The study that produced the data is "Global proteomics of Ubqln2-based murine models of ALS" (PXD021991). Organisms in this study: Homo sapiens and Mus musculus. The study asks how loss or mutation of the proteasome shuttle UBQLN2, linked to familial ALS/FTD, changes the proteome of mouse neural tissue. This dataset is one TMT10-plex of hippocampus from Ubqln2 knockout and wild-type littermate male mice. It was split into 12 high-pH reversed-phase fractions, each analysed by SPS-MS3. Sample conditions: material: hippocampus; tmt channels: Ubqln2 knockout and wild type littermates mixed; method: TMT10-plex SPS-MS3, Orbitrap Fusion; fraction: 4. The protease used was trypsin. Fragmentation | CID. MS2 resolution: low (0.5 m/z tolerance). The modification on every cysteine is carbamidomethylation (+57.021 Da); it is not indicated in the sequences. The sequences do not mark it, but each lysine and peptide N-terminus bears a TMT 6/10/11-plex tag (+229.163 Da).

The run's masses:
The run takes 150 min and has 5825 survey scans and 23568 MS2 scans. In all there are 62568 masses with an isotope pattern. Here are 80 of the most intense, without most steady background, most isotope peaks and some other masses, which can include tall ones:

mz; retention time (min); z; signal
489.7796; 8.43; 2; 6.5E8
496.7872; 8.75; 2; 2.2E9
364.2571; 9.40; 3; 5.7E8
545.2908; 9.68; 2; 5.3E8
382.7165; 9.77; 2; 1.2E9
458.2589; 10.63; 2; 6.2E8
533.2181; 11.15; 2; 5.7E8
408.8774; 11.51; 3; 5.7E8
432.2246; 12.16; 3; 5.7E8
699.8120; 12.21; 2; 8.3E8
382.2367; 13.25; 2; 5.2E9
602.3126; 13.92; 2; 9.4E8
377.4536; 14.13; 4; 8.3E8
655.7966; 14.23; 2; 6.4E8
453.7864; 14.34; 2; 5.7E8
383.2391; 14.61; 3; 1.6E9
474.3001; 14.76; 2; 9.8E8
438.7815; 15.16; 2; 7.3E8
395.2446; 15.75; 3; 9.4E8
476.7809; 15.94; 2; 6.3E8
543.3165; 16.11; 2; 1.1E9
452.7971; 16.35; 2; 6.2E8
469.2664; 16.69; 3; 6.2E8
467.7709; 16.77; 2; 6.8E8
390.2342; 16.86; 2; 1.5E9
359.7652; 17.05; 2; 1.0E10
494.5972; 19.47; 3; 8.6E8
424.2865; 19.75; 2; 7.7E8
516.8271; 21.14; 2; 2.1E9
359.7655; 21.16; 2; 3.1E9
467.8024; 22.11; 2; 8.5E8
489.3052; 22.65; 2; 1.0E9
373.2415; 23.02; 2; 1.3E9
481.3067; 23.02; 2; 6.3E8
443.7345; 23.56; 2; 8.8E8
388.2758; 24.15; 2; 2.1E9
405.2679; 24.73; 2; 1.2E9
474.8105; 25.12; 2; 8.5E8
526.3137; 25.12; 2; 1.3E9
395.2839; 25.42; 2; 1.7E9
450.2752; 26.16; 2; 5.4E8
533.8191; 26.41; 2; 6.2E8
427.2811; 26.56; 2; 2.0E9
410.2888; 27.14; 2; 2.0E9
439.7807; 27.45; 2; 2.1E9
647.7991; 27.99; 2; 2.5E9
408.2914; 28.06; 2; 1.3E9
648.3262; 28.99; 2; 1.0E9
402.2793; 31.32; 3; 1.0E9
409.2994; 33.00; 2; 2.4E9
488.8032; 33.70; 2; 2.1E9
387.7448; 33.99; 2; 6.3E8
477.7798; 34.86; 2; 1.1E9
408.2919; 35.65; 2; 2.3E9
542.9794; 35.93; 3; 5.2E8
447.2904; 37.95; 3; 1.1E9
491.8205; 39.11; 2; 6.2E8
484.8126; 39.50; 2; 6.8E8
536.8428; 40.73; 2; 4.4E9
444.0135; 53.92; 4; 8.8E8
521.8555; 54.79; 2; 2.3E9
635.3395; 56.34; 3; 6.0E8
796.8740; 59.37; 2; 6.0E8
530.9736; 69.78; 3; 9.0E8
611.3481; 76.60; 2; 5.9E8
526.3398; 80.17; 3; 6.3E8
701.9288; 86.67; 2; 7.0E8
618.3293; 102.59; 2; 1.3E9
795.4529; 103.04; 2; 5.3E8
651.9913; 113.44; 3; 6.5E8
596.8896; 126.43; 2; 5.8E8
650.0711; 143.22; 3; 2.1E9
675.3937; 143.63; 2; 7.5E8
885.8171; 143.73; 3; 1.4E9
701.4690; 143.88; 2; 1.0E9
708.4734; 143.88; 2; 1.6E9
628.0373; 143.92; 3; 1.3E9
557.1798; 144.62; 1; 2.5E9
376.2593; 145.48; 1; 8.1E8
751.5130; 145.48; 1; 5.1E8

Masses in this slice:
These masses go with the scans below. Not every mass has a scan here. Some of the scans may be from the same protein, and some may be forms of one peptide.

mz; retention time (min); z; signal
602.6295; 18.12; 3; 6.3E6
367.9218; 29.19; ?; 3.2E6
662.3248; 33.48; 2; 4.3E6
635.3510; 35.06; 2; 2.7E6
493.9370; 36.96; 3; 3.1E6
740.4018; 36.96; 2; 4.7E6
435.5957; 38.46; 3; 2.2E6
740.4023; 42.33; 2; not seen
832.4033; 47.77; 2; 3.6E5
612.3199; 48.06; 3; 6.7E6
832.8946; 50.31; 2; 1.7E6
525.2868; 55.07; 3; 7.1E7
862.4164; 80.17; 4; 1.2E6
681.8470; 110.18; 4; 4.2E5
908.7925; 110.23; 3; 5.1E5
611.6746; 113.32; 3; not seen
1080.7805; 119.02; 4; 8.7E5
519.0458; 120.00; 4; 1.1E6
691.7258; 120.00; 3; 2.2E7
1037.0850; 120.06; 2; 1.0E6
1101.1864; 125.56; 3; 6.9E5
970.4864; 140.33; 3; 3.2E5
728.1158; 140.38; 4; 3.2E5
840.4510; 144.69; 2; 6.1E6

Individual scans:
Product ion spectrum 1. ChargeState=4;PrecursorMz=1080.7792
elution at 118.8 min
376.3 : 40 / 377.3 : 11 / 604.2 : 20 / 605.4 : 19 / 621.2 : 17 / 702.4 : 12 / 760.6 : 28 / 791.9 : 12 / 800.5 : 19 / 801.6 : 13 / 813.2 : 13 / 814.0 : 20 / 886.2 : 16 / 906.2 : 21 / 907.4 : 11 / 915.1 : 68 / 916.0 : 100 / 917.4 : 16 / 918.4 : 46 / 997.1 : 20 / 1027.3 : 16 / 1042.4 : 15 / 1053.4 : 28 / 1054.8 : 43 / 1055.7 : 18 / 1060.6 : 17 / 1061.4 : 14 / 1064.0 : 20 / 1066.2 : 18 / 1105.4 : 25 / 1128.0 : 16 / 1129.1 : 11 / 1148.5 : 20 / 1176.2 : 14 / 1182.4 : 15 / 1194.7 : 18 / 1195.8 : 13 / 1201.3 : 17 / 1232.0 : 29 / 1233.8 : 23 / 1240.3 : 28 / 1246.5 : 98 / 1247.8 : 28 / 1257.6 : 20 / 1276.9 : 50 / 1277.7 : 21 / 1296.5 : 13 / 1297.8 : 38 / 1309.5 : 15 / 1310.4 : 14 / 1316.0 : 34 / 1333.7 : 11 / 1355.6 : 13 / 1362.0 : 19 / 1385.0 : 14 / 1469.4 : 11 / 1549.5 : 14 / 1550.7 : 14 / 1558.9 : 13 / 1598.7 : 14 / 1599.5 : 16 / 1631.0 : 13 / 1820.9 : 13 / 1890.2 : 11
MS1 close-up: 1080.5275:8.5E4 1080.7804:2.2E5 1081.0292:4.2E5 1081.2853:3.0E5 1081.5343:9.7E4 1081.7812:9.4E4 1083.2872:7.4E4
Sequence: VQGEAVSNIQENTQTPTVQEESEEEEVDETGVEVK picked at isotope +1
Chance of being right: 55%
Other possibilities: VQGEAVSN[+0.9840]IQENTQTPTVQEESEEEEVDETGVEVK, 15%
From: Nascent polypeptide-associated complex subunit alpha (Naca, Q60817), if the peptide is right
Ion assignments (first sequence):
  376.3 y1
  604.2 y3
  760.6 y5
  1105.4 y8
  1333.7 y10
  1246.5 y20²⁺
  1296.5 y21²⁺
  1385.0 b11
  915.1 b15²⁺
  1064.0 b18²⁺
  1054.8 b18-H2O²⁺
  1549.5 b26-H2O²⁺
  377.3 y1 isotope

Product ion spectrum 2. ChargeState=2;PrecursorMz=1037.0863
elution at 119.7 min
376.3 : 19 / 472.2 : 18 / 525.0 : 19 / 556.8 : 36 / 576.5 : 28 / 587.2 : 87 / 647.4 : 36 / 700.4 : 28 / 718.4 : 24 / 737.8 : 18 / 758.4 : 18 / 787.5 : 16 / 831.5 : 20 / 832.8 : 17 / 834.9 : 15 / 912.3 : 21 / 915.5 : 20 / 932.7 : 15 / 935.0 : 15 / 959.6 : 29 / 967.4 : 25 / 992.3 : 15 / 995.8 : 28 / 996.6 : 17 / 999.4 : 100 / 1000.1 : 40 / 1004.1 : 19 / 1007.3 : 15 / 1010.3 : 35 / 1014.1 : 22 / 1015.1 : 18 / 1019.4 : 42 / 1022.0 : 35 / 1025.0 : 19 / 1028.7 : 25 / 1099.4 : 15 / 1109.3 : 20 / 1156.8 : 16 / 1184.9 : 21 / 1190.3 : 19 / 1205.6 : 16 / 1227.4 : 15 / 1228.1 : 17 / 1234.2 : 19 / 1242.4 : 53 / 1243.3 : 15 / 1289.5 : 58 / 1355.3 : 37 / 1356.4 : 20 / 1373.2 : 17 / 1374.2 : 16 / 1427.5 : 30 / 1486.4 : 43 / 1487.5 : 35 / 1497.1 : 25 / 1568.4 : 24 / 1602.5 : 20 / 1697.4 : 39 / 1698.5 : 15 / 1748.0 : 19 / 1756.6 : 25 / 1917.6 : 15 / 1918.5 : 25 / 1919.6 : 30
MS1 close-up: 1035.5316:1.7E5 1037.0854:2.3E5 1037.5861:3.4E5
Sequence: IEDLSQQAQLAAAEK
Chance of being right: 99%
From: Nascent polypeptide-associated complex subunit alpha (Naca, Q60817)
Ion assignments:
  376.3 y1
  647.4 y4
  718.4 y5
  831.5 y6
  959.6 y7
  472.2 b2
  587.2 b3
  700.4 b4
  787.5 b5
  915.5 b6
  1242.4 b9
  1243.3 b9 isotope

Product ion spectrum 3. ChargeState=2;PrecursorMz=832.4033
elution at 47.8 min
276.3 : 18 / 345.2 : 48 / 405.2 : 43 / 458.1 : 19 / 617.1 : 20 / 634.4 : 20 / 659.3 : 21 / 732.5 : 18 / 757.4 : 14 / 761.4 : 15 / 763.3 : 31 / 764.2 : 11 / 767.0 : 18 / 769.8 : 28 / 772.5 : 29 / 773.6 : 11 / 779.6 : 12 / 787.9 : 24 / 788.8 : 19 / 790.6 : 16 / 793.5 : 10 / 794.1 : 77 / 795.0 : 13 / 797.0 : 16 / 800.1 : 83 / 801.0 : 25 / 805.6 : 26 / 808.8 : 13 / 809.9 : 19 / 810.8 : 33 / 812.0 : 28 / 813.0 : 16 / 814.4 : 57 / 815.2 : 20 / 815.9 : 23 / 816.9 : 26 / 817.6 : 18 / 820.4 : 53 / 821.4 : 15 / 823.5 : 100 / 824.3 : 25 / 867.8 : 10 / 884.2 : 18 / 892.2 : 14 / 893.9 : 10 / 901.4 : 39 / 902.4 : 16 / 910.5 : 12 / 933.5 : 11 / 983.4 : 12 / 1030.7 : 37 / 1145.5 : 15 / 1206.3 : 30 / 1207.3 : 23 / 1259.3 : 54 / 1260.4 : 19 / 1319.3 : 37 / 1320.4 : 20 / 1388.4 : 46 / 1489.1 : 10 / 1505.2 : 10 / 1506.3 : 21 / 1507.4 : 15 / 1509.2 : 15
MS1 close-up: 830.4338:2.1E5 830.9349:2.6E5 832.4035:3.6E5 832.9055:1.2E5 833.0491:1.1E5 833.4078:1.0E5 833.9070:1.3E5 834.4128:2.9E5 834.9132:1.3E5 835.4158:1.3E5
Sequence: DISNLEENDETR
Chance of being right: 99%
From: Sodium-dependent neutral amino acid transporter SLC6A17 (Slc6a17, Q8BJI1)
Ion assignments:
  276.3 y2
  405.2 y3
  634.4 y5
  763.3 y6
  892.2 y7
  1206.3 y10
  1319.3 y11
  345.2 b1
  458.1 b2
  659.3 b4
  772.5 b5
  901.4 b6
  1030.7 b7
  1388.4 b10
  617.1 y5-NH3
  823.5 precursor-H2O²⁺
  764.2 y6 isotope
  773.6 b5 isotope
  902.4 b6 isotope
  1207.3 y10 isotope
  1320.4 y11 isotope

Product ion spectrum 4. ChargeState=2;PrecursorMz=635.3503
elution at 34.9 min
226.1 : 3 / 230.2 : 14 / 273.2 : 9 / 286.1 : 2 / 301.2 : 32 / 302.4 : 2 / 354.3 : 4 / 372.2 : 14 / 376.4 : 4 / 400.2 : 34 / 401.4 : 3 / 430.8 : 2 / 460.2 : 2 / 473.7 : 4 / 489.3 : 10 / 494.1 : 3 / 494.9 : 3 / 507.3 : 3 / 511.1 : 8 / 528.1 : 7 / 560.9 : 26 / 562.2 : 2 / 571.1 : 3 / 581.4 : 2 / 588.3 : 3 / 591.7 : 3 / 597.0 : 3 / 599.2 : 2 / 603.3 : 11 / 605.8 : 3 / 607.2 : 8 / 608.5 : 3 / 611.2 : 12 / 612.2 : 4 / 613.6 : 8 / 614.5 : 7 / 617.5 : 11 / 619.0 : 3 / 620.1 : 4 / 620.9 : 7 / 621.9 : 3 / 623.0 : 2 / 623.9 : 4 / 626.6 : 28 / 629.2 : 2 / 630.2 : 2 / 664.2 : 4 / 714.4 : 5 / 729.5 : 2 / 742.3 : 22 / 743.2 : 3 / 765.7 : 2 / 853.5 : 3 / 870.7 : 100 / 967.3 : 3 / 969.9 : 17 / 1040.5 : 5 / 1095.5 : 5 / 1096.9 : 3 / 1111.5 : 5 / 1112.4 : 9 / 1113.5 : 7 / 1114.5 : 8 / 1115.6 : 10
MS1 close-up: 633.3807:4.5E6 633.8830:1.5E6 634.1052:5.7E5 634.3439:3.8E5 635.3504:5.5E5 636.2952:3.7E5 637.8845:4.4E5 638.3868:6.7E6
Sequence: AVPNMPQQR
Chance of being right: 99%
From: a variant or close relative of Ataxin-2 (Atxn2, O70305)
Ion assignments:
  528.1 y4
  870.7 y7
  301.2 b1
  400.2 b2
  611.2 b4
  742.3 b5
  967.3 b7
  1095.5 b8
  286.1 y2-NH3
  511.1 y4-NH3
  273.2 a1
  372.2 a2
  626.6 precursor-H2O²⁺
  401.4 b2 isotope
  612.2 b4 isotope
  743.2 b5 isotope

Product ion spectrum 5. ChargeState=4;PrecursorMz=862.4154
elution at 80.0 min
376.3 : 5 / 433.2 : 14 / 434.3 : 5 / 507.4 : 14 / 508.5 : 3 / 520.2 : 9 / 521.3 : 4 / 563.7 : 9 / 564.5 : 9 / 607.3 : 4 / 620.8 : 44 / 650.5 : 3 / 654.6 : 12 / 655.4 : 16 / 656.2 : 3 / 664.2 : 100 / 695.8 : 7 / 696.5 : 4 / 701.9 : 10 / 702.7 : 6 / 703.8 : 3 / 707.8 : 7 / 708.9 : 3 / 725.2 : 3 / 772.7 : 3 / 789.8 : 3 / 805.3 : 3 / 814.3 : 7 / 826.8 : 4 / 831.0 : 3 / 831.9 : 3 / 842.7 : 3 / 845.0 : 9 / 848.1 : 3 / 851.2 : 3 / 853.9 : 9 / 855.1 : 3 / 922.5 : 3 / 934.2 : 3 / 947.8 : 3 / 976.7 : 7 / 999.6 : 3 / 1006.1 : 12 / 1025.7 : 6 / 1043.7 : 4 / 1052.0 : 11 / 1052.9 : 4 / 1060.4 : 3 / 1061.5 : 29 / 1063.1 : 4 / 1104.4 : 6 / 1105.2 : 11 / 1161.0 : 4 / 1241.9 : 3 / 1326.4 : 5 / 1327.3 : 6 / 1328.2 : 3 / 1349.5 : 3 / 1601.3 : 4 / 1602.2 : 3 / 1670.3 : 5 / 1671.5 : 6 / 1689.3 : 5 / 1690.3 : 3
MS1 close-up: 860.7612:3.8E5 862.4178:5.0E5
Sequence: HEATSEEILSPPSDSGGPDGSVTSSEGSSGK
Chance of being right: 90%
From: [F-actin]-monooxygenase MICAL3 (Mical3, Q8CJ19)
Ion assignments:
  376.3 y1
  433.2 y2
  520.2 y3
  607.3 y4
  664.2 y5
  1104.4 y22²⁺
  1161.0 y23²⁺
  507.4 b7²⁺
  563.7 b8²⁺
  620.8 b9²⁺
  853.9 y17-H2O²⁺
  1052.0 y21-H2O²⁺
  434.3 y2 isotope

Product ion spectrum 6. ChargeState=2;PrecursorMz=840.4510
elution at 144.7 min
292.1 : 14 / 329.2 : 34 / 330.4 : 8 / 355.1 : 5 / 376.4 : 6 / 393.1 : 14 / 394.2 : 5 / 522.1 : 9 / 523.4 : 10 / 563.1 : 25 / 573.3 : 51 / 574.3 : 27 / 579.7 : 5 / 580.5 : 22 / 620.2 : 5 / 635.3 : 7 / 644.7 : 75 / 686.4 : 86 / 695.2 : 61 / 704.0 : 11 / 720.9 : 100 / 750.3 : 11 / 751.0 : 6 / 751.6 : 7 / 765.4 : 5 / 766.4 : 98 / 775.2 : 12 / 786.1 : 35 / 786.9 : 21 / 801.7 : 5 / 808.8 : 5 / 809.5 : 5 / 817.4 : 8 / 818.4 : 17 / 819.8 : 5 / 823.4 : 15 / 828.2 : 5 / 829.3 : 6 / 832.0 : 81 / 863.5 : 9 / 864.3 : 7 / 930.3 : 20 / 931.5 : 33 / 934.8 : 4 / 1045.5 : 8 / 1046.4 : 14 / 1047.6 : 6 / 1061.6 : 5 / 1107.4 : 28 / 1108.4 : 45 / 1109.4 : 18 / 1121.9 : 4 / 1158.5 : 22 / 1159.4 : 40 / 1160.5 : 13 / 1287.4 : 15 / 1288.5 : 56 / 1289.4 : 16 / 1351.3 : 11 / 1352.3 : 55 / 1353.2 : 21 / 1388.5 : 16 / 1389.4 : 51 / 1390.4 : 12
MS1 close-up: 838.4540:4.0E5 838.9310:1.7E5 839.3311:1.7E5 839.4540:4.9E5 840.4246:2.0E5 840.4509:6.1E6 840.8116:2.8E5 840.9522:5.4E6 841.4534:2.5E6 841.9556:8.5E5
Sequence: VPFPFLDIETCI
Chance of being right: 99%
From: Isoform Glt-1B of Excitatory amino acid transporter 2 (Slc1a2, P43006-3)
Ion assignments:
  292.1 y2
  393.1 y3
  522.1 y4
  635.3 y5
  750.3 y6
  863.5 y7
  1107.4 y9
  329.2 b1
  573.3 b3
  817.4 b5
  930.3 b6
  1045.5 b7
  1158.5 b8
  1287.4 b9
  1388.5 b10
  394.2 y3 isotope

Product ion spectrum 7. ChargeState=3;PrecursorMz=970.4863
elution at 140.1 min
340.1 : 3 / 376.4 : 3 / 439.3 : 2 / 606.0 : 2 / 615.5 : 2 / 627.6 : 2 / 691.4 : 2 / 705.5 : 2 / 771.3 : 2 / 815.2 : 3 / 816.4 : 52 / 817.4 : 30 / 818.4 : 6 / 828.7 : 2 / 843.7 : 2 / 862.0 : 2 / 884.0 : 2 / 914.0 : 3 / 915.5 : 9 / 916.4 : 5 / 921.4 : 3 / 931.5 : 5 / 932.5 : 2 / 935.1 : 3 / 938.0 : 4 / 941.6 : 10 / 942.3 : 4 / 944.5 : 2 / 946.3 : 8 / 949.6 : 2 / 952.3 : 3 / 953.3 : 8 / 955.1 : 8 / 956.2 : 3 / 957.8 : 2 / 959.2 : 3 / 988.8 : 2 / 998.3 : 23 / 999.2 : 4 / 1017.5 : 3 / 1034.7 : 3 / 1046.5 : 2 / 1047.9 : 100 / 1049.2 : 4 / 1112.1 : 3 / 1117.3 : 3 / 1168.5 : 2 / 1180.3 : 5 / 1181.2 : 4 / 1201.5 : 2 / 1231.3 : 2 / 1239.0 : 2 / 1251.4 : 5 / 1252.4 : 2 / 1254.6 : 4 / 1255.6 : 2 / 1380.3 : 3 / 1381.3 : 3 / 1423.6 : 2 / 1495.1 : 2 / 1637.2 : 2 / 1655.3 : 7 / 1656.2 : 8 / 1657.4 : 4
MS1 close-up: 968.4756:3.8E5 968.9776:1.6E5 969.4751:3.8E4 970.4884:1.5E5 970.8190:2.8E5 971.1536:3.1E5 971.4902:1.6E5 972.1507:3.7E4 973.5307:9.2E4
Sequence: TVEAEEEYAEDCPELVPIETK
Chance of being right: 90%
From: Zinc-regulated GTPase metalloprotein activator 1 (Zng1, Q8VEH6)
Ion assignments:
  816.4 y5
  915.5 y6
  1254.6 y9
  1017.5 b7
  1180.3 b8
  1251.4 b9
  1380.3 b10
  941.6 b14²⁺
  998.3 b15²⁺
  1047.9 b16²⁺
  938.0 y14-H2O²⁺
  988.8 b15-H2O²⁺
  817.4 y5 isotope
  916.4 y6 isotope
  1181.2 b8 isotope
  1252.4 b9 isotope
  1255.6 y9 isotope
  1381.3 b10 isotope

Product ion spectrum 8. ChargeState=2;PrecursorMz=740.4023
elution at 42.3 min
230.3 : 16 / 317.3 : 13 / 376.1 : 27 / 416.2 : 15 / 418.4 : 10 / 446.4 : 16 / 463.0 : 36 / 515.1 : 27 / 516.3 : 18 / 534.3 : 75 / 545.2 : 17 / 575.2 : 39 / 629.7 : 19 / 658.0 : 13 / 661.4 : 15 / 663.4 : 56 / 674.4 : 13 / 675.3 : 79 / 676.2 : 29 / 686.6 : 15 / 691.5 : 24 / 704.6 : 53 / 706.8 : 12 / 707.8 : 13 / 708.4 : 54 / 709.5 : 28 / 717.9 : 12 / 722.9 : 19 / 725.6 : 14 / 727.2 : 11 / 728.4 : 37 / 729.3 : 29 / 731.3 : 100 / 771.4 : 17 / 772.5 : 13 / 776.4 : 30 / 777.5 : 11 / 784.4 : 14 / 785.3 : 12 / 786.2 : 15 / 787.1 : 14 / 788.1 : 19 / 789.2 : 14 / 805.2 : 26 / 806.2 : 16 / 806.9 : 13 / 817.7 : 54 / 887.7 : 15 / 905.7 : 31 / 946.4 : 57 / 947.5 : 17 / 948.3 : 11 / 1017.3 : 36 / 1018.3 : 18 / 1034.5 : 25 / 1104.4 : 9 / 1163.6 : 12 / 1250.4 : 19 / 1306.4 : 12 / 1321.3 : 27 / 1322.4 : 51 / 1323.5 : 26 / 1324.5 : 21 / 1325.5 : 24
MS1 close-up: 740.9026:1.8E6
Sequence: SEEELEASK
Chance of being right: 99%
From: [F-actin]-monooxygenase MICAL3 (Mical3, Q8CJ19)
Ion assignments:
  376.1 y1
  463.0 y2
  534.3 y3
  663.4 y4
  776.4 y5
  905.7 y6
  1034.5 y7
  1163.6 y8
  317.3 b1
  575.2 b3
  946.4 b6
  1017.3 b7
  1104.4 b8
  446.4 b2 or y2-NH3
  731.3 precursor-H2O²⁺
  777.5 y5 isotope
  947.5 b6 isotope
  1018.3 b7 isotope

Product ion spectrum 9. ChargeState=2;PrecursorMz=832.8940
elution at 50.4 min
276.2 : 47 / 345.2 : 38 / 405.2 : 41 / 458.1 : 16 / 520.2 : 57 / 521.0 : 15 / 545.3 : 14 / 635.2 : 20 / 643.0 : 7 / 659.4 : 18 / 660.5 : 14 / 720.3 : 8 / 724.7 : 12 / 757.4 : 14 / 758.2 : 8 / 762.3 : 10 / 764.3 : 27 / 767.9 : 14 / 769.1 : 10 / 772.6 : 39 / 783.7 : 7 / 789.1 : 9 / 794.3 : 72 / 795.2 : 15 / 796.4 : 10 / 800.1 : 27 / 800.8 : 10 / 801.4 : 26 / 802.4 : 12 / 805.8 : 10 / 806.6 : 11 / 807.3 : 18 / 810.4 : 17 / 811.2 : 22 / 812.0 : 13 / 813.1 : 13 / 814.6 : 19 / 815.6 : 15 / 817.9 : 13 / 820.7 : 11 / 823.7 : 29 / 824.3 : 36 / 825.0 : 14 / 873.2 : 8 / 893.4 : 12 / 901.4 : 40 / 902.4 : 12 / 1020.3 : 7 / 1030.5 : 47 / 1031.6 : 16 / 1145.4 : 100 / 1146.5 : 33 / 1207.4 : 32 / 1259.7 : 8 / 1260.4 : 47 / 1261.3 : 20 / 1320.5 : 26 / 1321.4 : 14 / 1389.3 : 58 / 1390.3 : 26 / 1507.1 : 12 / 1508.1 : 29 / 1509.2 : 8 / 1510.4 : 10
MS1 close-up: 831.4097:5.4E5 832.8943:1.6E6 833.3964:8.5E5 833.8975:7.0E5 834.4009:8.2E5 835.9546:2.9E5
Against scan 3, this peptide measures about 0.98 Da heavier. The peaks in common include that scan's b1, b2, b4, b5, b6, b7, y2 and y3.
Sequence: DISNLEEN[+0.9840]DETR
Chance of being right: 99%
From: Sodium-dependent neutral amino acid transporter SLC6A17 (Slc6a17, Q8BJI1)
Ion assignments:
  276.2 y2
  405.2 y3
  520.2 y4
  635.2 y5
  764.3 y6
  893.4 y7
  1207.4 y10
  1320.5 y11
  345.2 b1
  458.1 b2
  545.3 b3
  659.4 b4
  772.6 b5
  901.4 b6
  1030.5 b7
  1145.4 b8
  1260.4 b9
  823.7 precursor-H2O²⁺
  902.4 b6 isotope
  1031.6 b7 isotope
  1146.5 b8 isotope
  1261.3 b9 isotope
  1321.4 y11 isotope

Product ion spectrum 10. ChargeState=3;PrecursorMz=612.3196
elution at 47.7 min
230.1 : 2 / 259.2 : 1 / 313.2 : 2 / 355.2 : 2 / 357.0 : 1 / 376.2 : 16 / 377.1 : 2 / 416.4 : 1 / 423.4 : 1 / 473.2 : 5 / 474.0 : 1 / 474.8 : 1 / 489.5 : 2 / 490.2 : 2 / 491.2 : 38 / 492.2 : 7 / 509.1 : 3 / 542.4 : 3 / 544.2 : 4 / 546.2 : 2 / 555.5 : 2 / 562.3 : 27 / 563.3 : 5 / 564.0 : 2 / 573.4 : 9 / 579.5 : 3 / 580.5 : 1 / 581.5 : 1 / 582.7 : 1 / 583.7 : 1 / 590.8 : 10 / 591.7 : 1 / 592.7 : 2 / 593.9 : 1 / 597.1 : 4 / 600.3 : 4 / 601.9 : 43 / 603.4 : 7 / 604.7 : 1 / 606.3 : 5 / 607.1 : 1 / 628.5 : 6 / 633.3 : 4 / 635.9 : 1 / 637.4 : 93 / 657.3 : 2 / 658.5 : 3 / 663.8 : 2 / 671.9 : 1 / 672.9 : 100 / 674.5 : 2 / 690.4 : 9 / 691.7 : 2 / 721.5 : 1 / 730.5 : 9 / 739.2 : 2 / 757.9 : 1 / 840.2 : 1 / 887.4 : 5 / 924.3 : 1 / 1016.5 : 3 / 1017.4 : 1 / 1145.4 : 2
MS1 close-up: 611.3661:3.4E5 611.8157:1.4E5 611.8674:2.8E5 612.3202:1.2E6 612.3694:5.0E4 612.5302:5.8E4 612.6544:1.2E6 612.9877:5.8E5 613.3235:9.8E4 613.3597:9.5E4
Sequence: QALDTEEEGAADK
Chance of being right: 99%
From: Reticulophagy regulator 2 (Retreg2, Q6NS82)
Ion assignments:
  376.2 y1
  491.2 y2
  562.3 y3
  633.3 y4
  690.4 y5
  657.3 b4
  887.4 b6
  1016.5 b7
  1145.4 b8
  573.4 b8²⁺
  601.9 b9²⁺
  637.4 b10²⁺
  672.9 b11²⁺
  473.2 y2-H2O
  544.2 y3-H2O
  592.7 b9-H2O²⁺
  730.5 b12²⁺ or y12-H2O²⁺
  606.3 precursor-H2O³⁺
  377.1 y1 isotope
  492.2 y2 isotope
  563.3 y3 isotope
  1017.4 b7 isotope

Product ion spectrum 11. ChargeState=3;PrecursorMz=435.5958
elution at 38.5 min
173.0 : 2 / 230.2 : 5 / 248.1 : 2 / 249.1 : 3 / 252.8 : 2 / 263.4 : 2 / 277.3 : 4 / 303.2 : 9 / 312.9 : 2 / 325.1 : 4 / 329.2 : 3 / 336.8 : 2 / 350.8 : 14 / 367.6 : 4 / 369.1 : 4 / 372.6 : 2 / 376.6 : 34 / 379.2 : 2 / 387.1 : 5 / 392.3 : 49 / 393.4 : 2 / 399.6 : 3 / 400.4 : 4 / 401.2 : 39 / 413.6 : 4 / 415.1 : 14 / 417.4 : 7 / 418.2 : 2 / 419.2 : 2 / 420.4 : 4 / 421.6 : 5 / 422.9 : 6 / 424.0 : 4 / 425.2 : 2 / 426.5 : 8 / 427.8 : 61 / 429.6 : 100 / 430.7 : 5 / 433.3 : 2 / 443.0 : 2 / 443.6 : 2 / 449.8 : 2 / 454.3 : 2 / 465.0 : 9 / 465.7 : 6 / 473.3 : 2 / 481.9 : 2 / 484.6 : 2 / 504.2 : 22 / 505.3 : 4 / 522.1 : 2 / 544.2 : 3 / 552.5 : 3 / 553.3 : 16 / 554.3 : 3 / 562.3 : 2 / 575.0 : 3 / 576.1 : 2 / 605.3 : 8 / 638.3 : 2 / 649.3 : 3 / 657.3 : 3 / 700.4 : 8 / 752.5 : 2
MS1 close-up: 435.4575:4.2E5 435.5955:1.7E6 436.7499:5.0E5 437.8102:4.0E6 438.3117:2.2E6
Sequence: HSVFTAGK
Chance of being right: 99%
From: DENN domain containing 4A (Dennd4a, E9Q8V6)
Ion assignments:
  433.3 y2
  504.2 y3
  605.3 y4
  303.2 y4²⁺
  752.5 y5
  376.6 y5²⁺
  553.3 b3
  700.4 b4
  350.8 b4²⁺
  401.2 b5²⁺
  465.0 b7²⁺
  392.3 b5-H2O²⁺
  427.8 b6-H2O²⁺
  429.6 precursor-H2O³⁺
  505.3 y3 isotope
  554.3 b3 isotope

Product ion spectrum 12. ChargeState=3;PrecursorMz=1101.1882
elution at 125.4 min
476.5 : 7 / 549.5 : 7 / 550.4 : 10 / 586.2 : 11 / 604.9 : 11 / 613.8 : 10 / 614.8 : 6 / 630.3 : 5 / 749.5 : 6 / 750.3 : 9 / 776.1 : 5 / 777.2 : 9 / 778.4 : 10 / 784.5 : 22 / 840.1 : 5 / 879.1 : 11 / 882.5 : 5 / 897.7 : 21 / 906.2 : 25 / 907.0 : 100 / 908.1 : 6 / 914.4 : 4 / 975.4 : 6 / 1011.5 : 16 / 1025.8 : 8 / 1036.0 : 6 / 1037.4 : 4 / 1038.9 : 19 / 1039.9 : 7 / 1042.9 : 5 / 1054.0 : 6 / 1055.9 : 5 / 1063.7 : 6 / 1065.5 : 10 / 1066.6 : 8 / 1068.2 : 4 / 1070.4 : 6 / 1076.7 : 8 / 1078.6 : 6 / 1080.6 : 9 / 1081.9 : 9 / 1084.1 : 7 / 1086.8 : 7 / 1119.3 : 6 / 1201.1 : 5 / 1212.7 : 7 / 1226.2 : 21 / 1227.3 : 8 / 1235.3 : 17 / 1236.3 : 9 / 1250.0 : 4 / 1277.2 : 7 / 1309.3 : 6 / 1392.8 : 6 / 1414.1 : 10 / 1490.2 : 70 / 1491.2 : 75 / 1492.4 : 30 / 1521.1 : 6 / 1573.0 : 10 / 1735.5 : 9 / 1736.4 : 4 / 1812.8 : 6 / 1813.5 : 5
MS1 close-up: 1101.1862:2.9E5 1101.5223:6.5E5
Sequence: VFPGFPHSQPEDEDPSAGLGEEGSSGSLSR
Chance of being right: 90%
From: Myosin phosphatase Rho-interacting protein (Mprip, Q5SWZ5)
Ion assignments:
  750.3 y8
  879.1 y9
  1065.5 y11
  1235.3 y13
  1038.9 y21²⁺
  630.3 b4
  777.2 b5
  1011.5 b7
  613.8 b9²⁺
  784.5 b12²⁺
  906.2 b14²⁺
  1080.6 b8-H2O
  1066.6 y11 isotope
  1236.3 y13 isotope

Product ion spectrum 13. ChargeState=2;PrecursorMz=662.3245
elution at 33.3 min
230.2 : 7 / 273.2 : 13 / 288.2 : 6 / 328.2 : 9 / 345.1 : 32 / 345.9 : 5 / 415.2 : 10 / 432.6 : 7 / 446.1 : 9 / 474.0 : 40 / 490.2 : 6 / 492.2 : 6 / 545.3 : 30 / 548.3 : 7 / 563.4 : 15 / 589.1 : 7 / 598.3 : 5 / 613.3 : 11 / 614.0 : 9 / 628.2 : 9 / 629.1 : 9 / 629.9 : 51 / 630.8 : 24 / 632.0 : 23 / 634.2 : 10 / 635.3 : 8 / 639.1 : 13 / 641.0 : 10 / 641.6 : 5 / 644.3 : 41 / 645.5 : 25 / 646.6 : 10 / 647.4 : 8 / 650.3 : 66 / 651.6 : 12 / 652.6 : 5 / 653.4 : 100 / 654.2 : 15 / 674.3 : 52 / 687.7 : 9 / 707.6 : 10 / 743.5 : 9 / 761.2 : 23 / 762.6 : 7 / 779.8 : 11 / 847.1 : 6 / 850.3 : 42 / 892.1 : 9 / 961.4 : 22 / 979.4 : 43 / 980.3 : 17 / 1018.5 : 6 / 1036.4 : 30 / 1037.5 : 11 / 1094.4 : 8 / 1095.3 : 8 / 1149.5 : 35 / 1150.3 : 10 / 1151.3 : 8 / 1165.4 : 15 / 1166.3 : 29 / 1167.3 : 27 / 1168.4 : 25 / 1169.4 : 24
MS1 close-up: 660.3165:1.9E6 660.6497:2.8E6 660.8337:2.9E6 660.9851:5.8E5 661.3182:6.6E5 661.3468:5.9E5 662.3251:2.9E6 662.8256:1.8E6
Sequence: DEAESMSGLR
Chance of being right: 99%
From: Myosin phosphatase Rho-interacting protein (Mprip, Q5SWZ5)
Ion assignments:
  288.2 y2
  563.4 y5
  650.3 y6
  850.3 y8
  979.4 y9
  490.2 y9²⁺
  474.0 b2
  545.3 b3
  674.3 b4
  761.2 b5
  892.1 b6
  1036.4 b8
  1149.5 b9
  328.2 y3-NH3
  415.2 y4-NH3
  1018.5 b8-H2O
  446.1 a2
  345.1 y3 or b1
  961.4 b7-H2O or y9-H2O
  653.4 precursor-H2O²⁺
  980.3 y9 isotope
  1037.5 b8 isotope
  1150.3 b9 isotope

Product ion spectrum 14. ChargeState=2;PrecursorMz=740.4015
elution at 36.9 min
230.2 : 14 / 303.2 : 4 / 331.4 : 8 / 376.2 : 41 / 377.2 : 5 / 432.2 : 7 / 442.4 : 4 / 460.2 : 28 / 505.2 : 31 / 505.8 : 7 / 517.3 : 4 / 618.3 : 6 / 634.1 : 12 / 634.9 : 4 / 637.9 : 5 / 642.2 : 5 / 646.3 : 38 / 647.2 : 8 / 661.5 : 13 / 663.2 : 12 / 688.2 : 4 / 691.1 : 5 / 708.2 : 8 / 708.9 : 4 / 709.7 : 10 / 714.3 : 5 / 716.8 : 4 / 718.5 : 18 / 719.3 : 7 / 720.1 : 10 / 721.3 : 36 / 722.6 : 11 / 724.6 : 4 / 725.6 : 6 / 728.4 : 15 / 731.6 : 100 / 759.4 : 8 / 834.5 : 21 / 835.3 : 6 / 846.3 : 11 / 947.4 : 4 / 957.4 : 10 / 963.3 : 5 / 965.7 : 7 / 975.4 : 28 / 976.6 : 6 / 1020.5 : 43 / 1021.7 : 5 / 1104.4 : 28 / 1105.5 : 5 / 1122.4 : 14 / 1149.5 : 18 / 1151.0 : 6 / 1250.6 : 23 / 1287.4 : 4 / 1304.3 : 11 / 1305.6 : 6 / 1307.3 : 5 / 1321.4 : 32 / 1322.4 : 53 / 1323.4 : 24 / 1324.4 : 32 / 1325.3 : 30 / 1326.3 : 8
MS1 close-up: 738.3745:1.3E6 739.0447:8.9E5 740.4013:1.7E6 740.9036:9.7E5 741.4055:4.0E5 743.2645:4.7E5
Sequence: TEGELSEEK
Chance of being right: 99%
From: [F-actin]-monooxygenase MICAL3 (Mical3, Q8CJ19)
Ion assignments:
  376.2 y1
  505.2 y2
  634.1 y3
  721.3 y4
  834.5 y5
  963.3 y6
  1020.5 y7
  1149.5 y8
  460.2 b2
  517.3 b3
  646.3 b4
  759.4 b5
  846.3 b6
  975.4 b7
  1104.4 b8
  957.4 b7-H2O
  303.2 a1
  432.2 a2
  618.3 a4
  947.4 a7
  731.6 precursor-H2O²⁺
  377.2 y1 isotope
  634.9 y3 isotope
  647.2 b4 isotope
  835.3 y5 isotope
  1021.7 y7 isotope
  1105.5 b8 isotope

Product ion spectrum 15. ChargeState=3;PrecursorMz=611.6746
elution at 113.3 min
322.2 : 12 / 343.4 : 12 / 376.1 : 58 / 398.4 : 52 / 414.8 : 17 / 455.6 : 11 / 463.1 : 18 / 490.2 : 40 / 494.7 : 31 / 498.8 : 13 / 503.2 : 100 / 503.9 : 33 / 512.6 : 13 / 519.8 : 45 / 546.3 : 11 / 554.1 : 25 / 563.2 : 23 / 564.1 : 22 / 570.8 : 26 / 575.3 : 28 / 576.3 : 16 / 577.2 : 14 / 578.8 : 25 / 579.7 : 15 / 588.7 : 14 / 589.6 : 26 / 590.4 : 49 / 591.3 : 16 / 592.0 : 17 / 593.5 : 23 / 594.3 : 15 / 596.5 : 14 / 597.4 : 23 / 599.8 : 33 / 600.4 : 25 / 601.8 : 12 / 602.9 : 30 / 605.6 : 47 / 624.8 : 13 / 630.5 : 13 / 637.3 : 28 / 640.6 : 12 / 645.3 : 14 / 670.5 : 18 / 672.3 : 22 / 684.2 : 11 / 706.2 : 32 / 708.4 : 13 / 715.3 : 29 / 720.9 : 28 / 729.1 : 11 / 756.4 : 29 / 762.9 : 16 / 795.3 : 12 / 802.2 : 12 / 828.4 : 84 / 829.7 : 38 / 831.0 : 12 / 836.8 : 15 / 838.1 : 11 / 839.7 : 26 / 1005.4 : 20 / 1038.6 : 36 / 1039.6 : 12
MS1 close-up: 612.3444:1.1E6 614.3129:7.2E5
Sequence: QNGWLPISAM[+15.9949]NK
Chance of being right: 99%
From: NADH dehydrogenase [ubiquinone] flavoprotein 2, mitochondrial (Ndufv2, Q9D6J6)
Ion assignments:
  376.1 y1
  490.2 y2
  637.3 y3
  708.4 y4
  795.3 y5
  398.4 y5²⁺
  1005.4 y7
  503.2 y7²⁺
  715.3 b4
  828.4 b5
  463.1 b6²⁺
  1038.6 b7
  519.8 b7²⁺
  563.2 b8²⁺
  672.3 b10²⁺ or y10-H2O²⁺
  605.6 precursor-H2O³⁺
  1039.6 b7 isotope

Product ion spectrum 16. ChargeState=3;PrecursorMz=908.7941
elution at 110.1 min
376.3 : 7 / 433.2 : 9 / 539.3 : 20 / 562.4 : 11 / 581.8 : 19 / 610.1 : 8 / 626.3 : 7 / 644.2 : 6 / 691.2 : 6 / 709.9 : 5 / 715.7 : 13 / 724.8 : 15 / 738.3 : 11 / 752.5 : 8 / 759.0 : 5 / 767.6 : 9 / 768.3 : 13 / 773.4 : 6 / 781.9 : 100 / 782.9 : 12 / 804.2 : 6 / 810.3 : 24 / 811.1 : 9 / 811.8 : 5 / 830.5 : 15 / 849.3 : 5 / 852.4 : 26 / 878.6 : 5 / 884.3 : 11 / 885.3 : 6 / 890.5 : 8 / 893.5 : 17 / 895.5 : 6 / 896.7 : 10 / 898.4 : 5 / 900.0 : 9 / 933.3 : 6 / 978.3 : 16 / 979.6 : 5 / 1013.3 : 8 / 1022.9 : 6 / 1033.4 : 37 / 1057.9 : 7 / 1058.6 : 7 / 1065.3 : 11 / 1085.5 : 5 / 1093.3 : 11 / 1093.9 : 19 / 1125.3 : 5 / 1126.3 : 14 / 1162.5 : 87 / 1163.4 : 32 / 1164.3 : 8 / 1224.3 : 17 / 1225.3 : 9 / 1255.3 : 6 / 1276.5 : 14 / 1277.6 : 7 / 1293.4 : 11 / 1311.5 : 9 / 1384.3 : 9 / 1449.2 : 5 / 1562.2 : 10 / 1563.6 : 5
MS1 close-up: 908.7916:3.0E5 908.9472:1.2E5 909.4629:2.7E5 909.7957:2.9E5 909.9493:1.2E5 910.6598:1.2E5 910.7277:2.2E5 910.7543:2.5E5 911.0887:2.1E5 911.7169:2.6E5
Sequence: GSMSSGLEFVSHNPPSEAAAPPVAR
Chance of being right: 99%
From: Ataxin-2 (Atxn2, O70305)
Ion assignments:
  539.3 y5
  610.1 y6
  1065.3 y11
  1162.5 y12
  581.8 y12²⁺
  1276.5 y13
  849.3 b7
  978.3 b8
  1125.3 b9
  1224.3 b10
  1311.5 b11
  724.8 b12²⁺
  781.9 b13²⁺
  830.5 b14²⁺
  1093.9 b20²⁺
  1293.4 b11-H2O
  715.7 b12-H2O²⁺
  1013.3 b18-H2O²⁺
  1163.4 y12 isotope
  1225.3 b10 isotope
  1277.6 y13 isotope

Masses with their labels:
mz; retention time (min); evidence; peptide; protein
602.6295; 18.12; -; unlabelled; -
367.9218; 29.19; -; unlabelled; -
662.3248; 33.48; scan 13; DEAESMSGLR; Mprip
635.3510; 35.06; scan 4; AVPNMPQQR; a variant or close relative of Atxn2
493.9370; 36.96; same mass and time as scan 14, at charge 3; TEGELSEEK; Mical3
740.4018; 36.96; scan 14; TEGELSEEK; Mical3
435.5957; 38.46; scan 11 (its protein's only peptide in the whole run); HSVFTAGK; Dennd4a (rests on one peptide)
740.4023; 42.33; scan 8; SEEELEASK; Mical3
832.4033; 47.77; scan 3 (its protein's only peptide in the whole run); DISNLEENDETR; Slc6a17 (rests on one peptide)
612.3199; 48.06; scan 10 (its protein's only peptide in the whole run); QALDTEEEGAADK; Retreg2 (rests on one peptide)
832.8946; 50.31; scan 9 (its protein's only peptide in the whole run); DISNLEEN[+0.9840]DETR; Slc6a17 (rests on one peptide)
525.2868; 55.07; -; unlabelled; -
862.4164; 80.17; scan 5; HEATSEEILSPPSDSGGPDGSVTSSEGSSGK; Mical3
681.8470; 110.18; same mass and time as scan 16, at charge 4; GSMSSGLEFVSHNPPSEAAAPPVAR; Atxn2
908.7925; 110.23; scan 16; GSMSSGLEFVSHNPPSEAAAPPVAR; Atxn2
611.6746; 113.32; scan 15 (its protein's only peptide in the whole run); QNGWLPISAM[+15.9949]NK; Ndufv2 (rests on one peptide)
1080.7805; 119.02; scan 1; VQGEAVSNIQENTQTPTVQEESEEEEVDETGVEVK picked at isotope +1 (uncertain); Naca, if the peptide is right
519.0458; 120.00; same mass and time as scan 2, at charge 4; IEDLSQQAQLAAAEK; Naca
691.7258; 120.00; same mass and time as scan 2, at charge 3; IEDLSQQAQLAAAEK; Naca
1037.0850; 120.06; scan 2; IEDLSQQAQLAAAEK; Naca
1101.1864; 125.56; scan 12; VFPGFPHSQPEDEDPSAGLGEEGSSGSLSR; Mprip
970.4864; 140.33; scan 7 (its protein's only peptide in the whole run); TVEAEEEYAEDCPELVPIETK; Zng1 (rests on one peptide)
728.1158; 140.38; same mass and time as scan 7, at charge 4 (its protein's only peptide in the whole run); TVEAEEEYAEDCPELVPIETK; Zng1 (rests on one peptide)
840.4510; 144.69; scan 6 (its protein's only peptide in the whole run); VPFPFLDIETCI; Slc1a2 (rests on one peptide)

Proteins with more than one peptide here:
- Scans 4 and 16: 2 peptides of Ataxin-2 (Atxn2, O70305) or of its close relatives.
- Scans 5, 8 and 14: 3 peptides of [F-actin]-monooxygenase MICAL3 (Mical3, Q8CJ19). These scans cover residues 977-985, 1656-1686 and 1937-1945 of its 1993 residues.
- Scans 12 and 13: 2 peptides of Myosin phosphatase Rho-interacting protein (Mprip, Q5SWZ5). These scans cover residues 1097-1126 and 1902-1911 of its 2269 residues.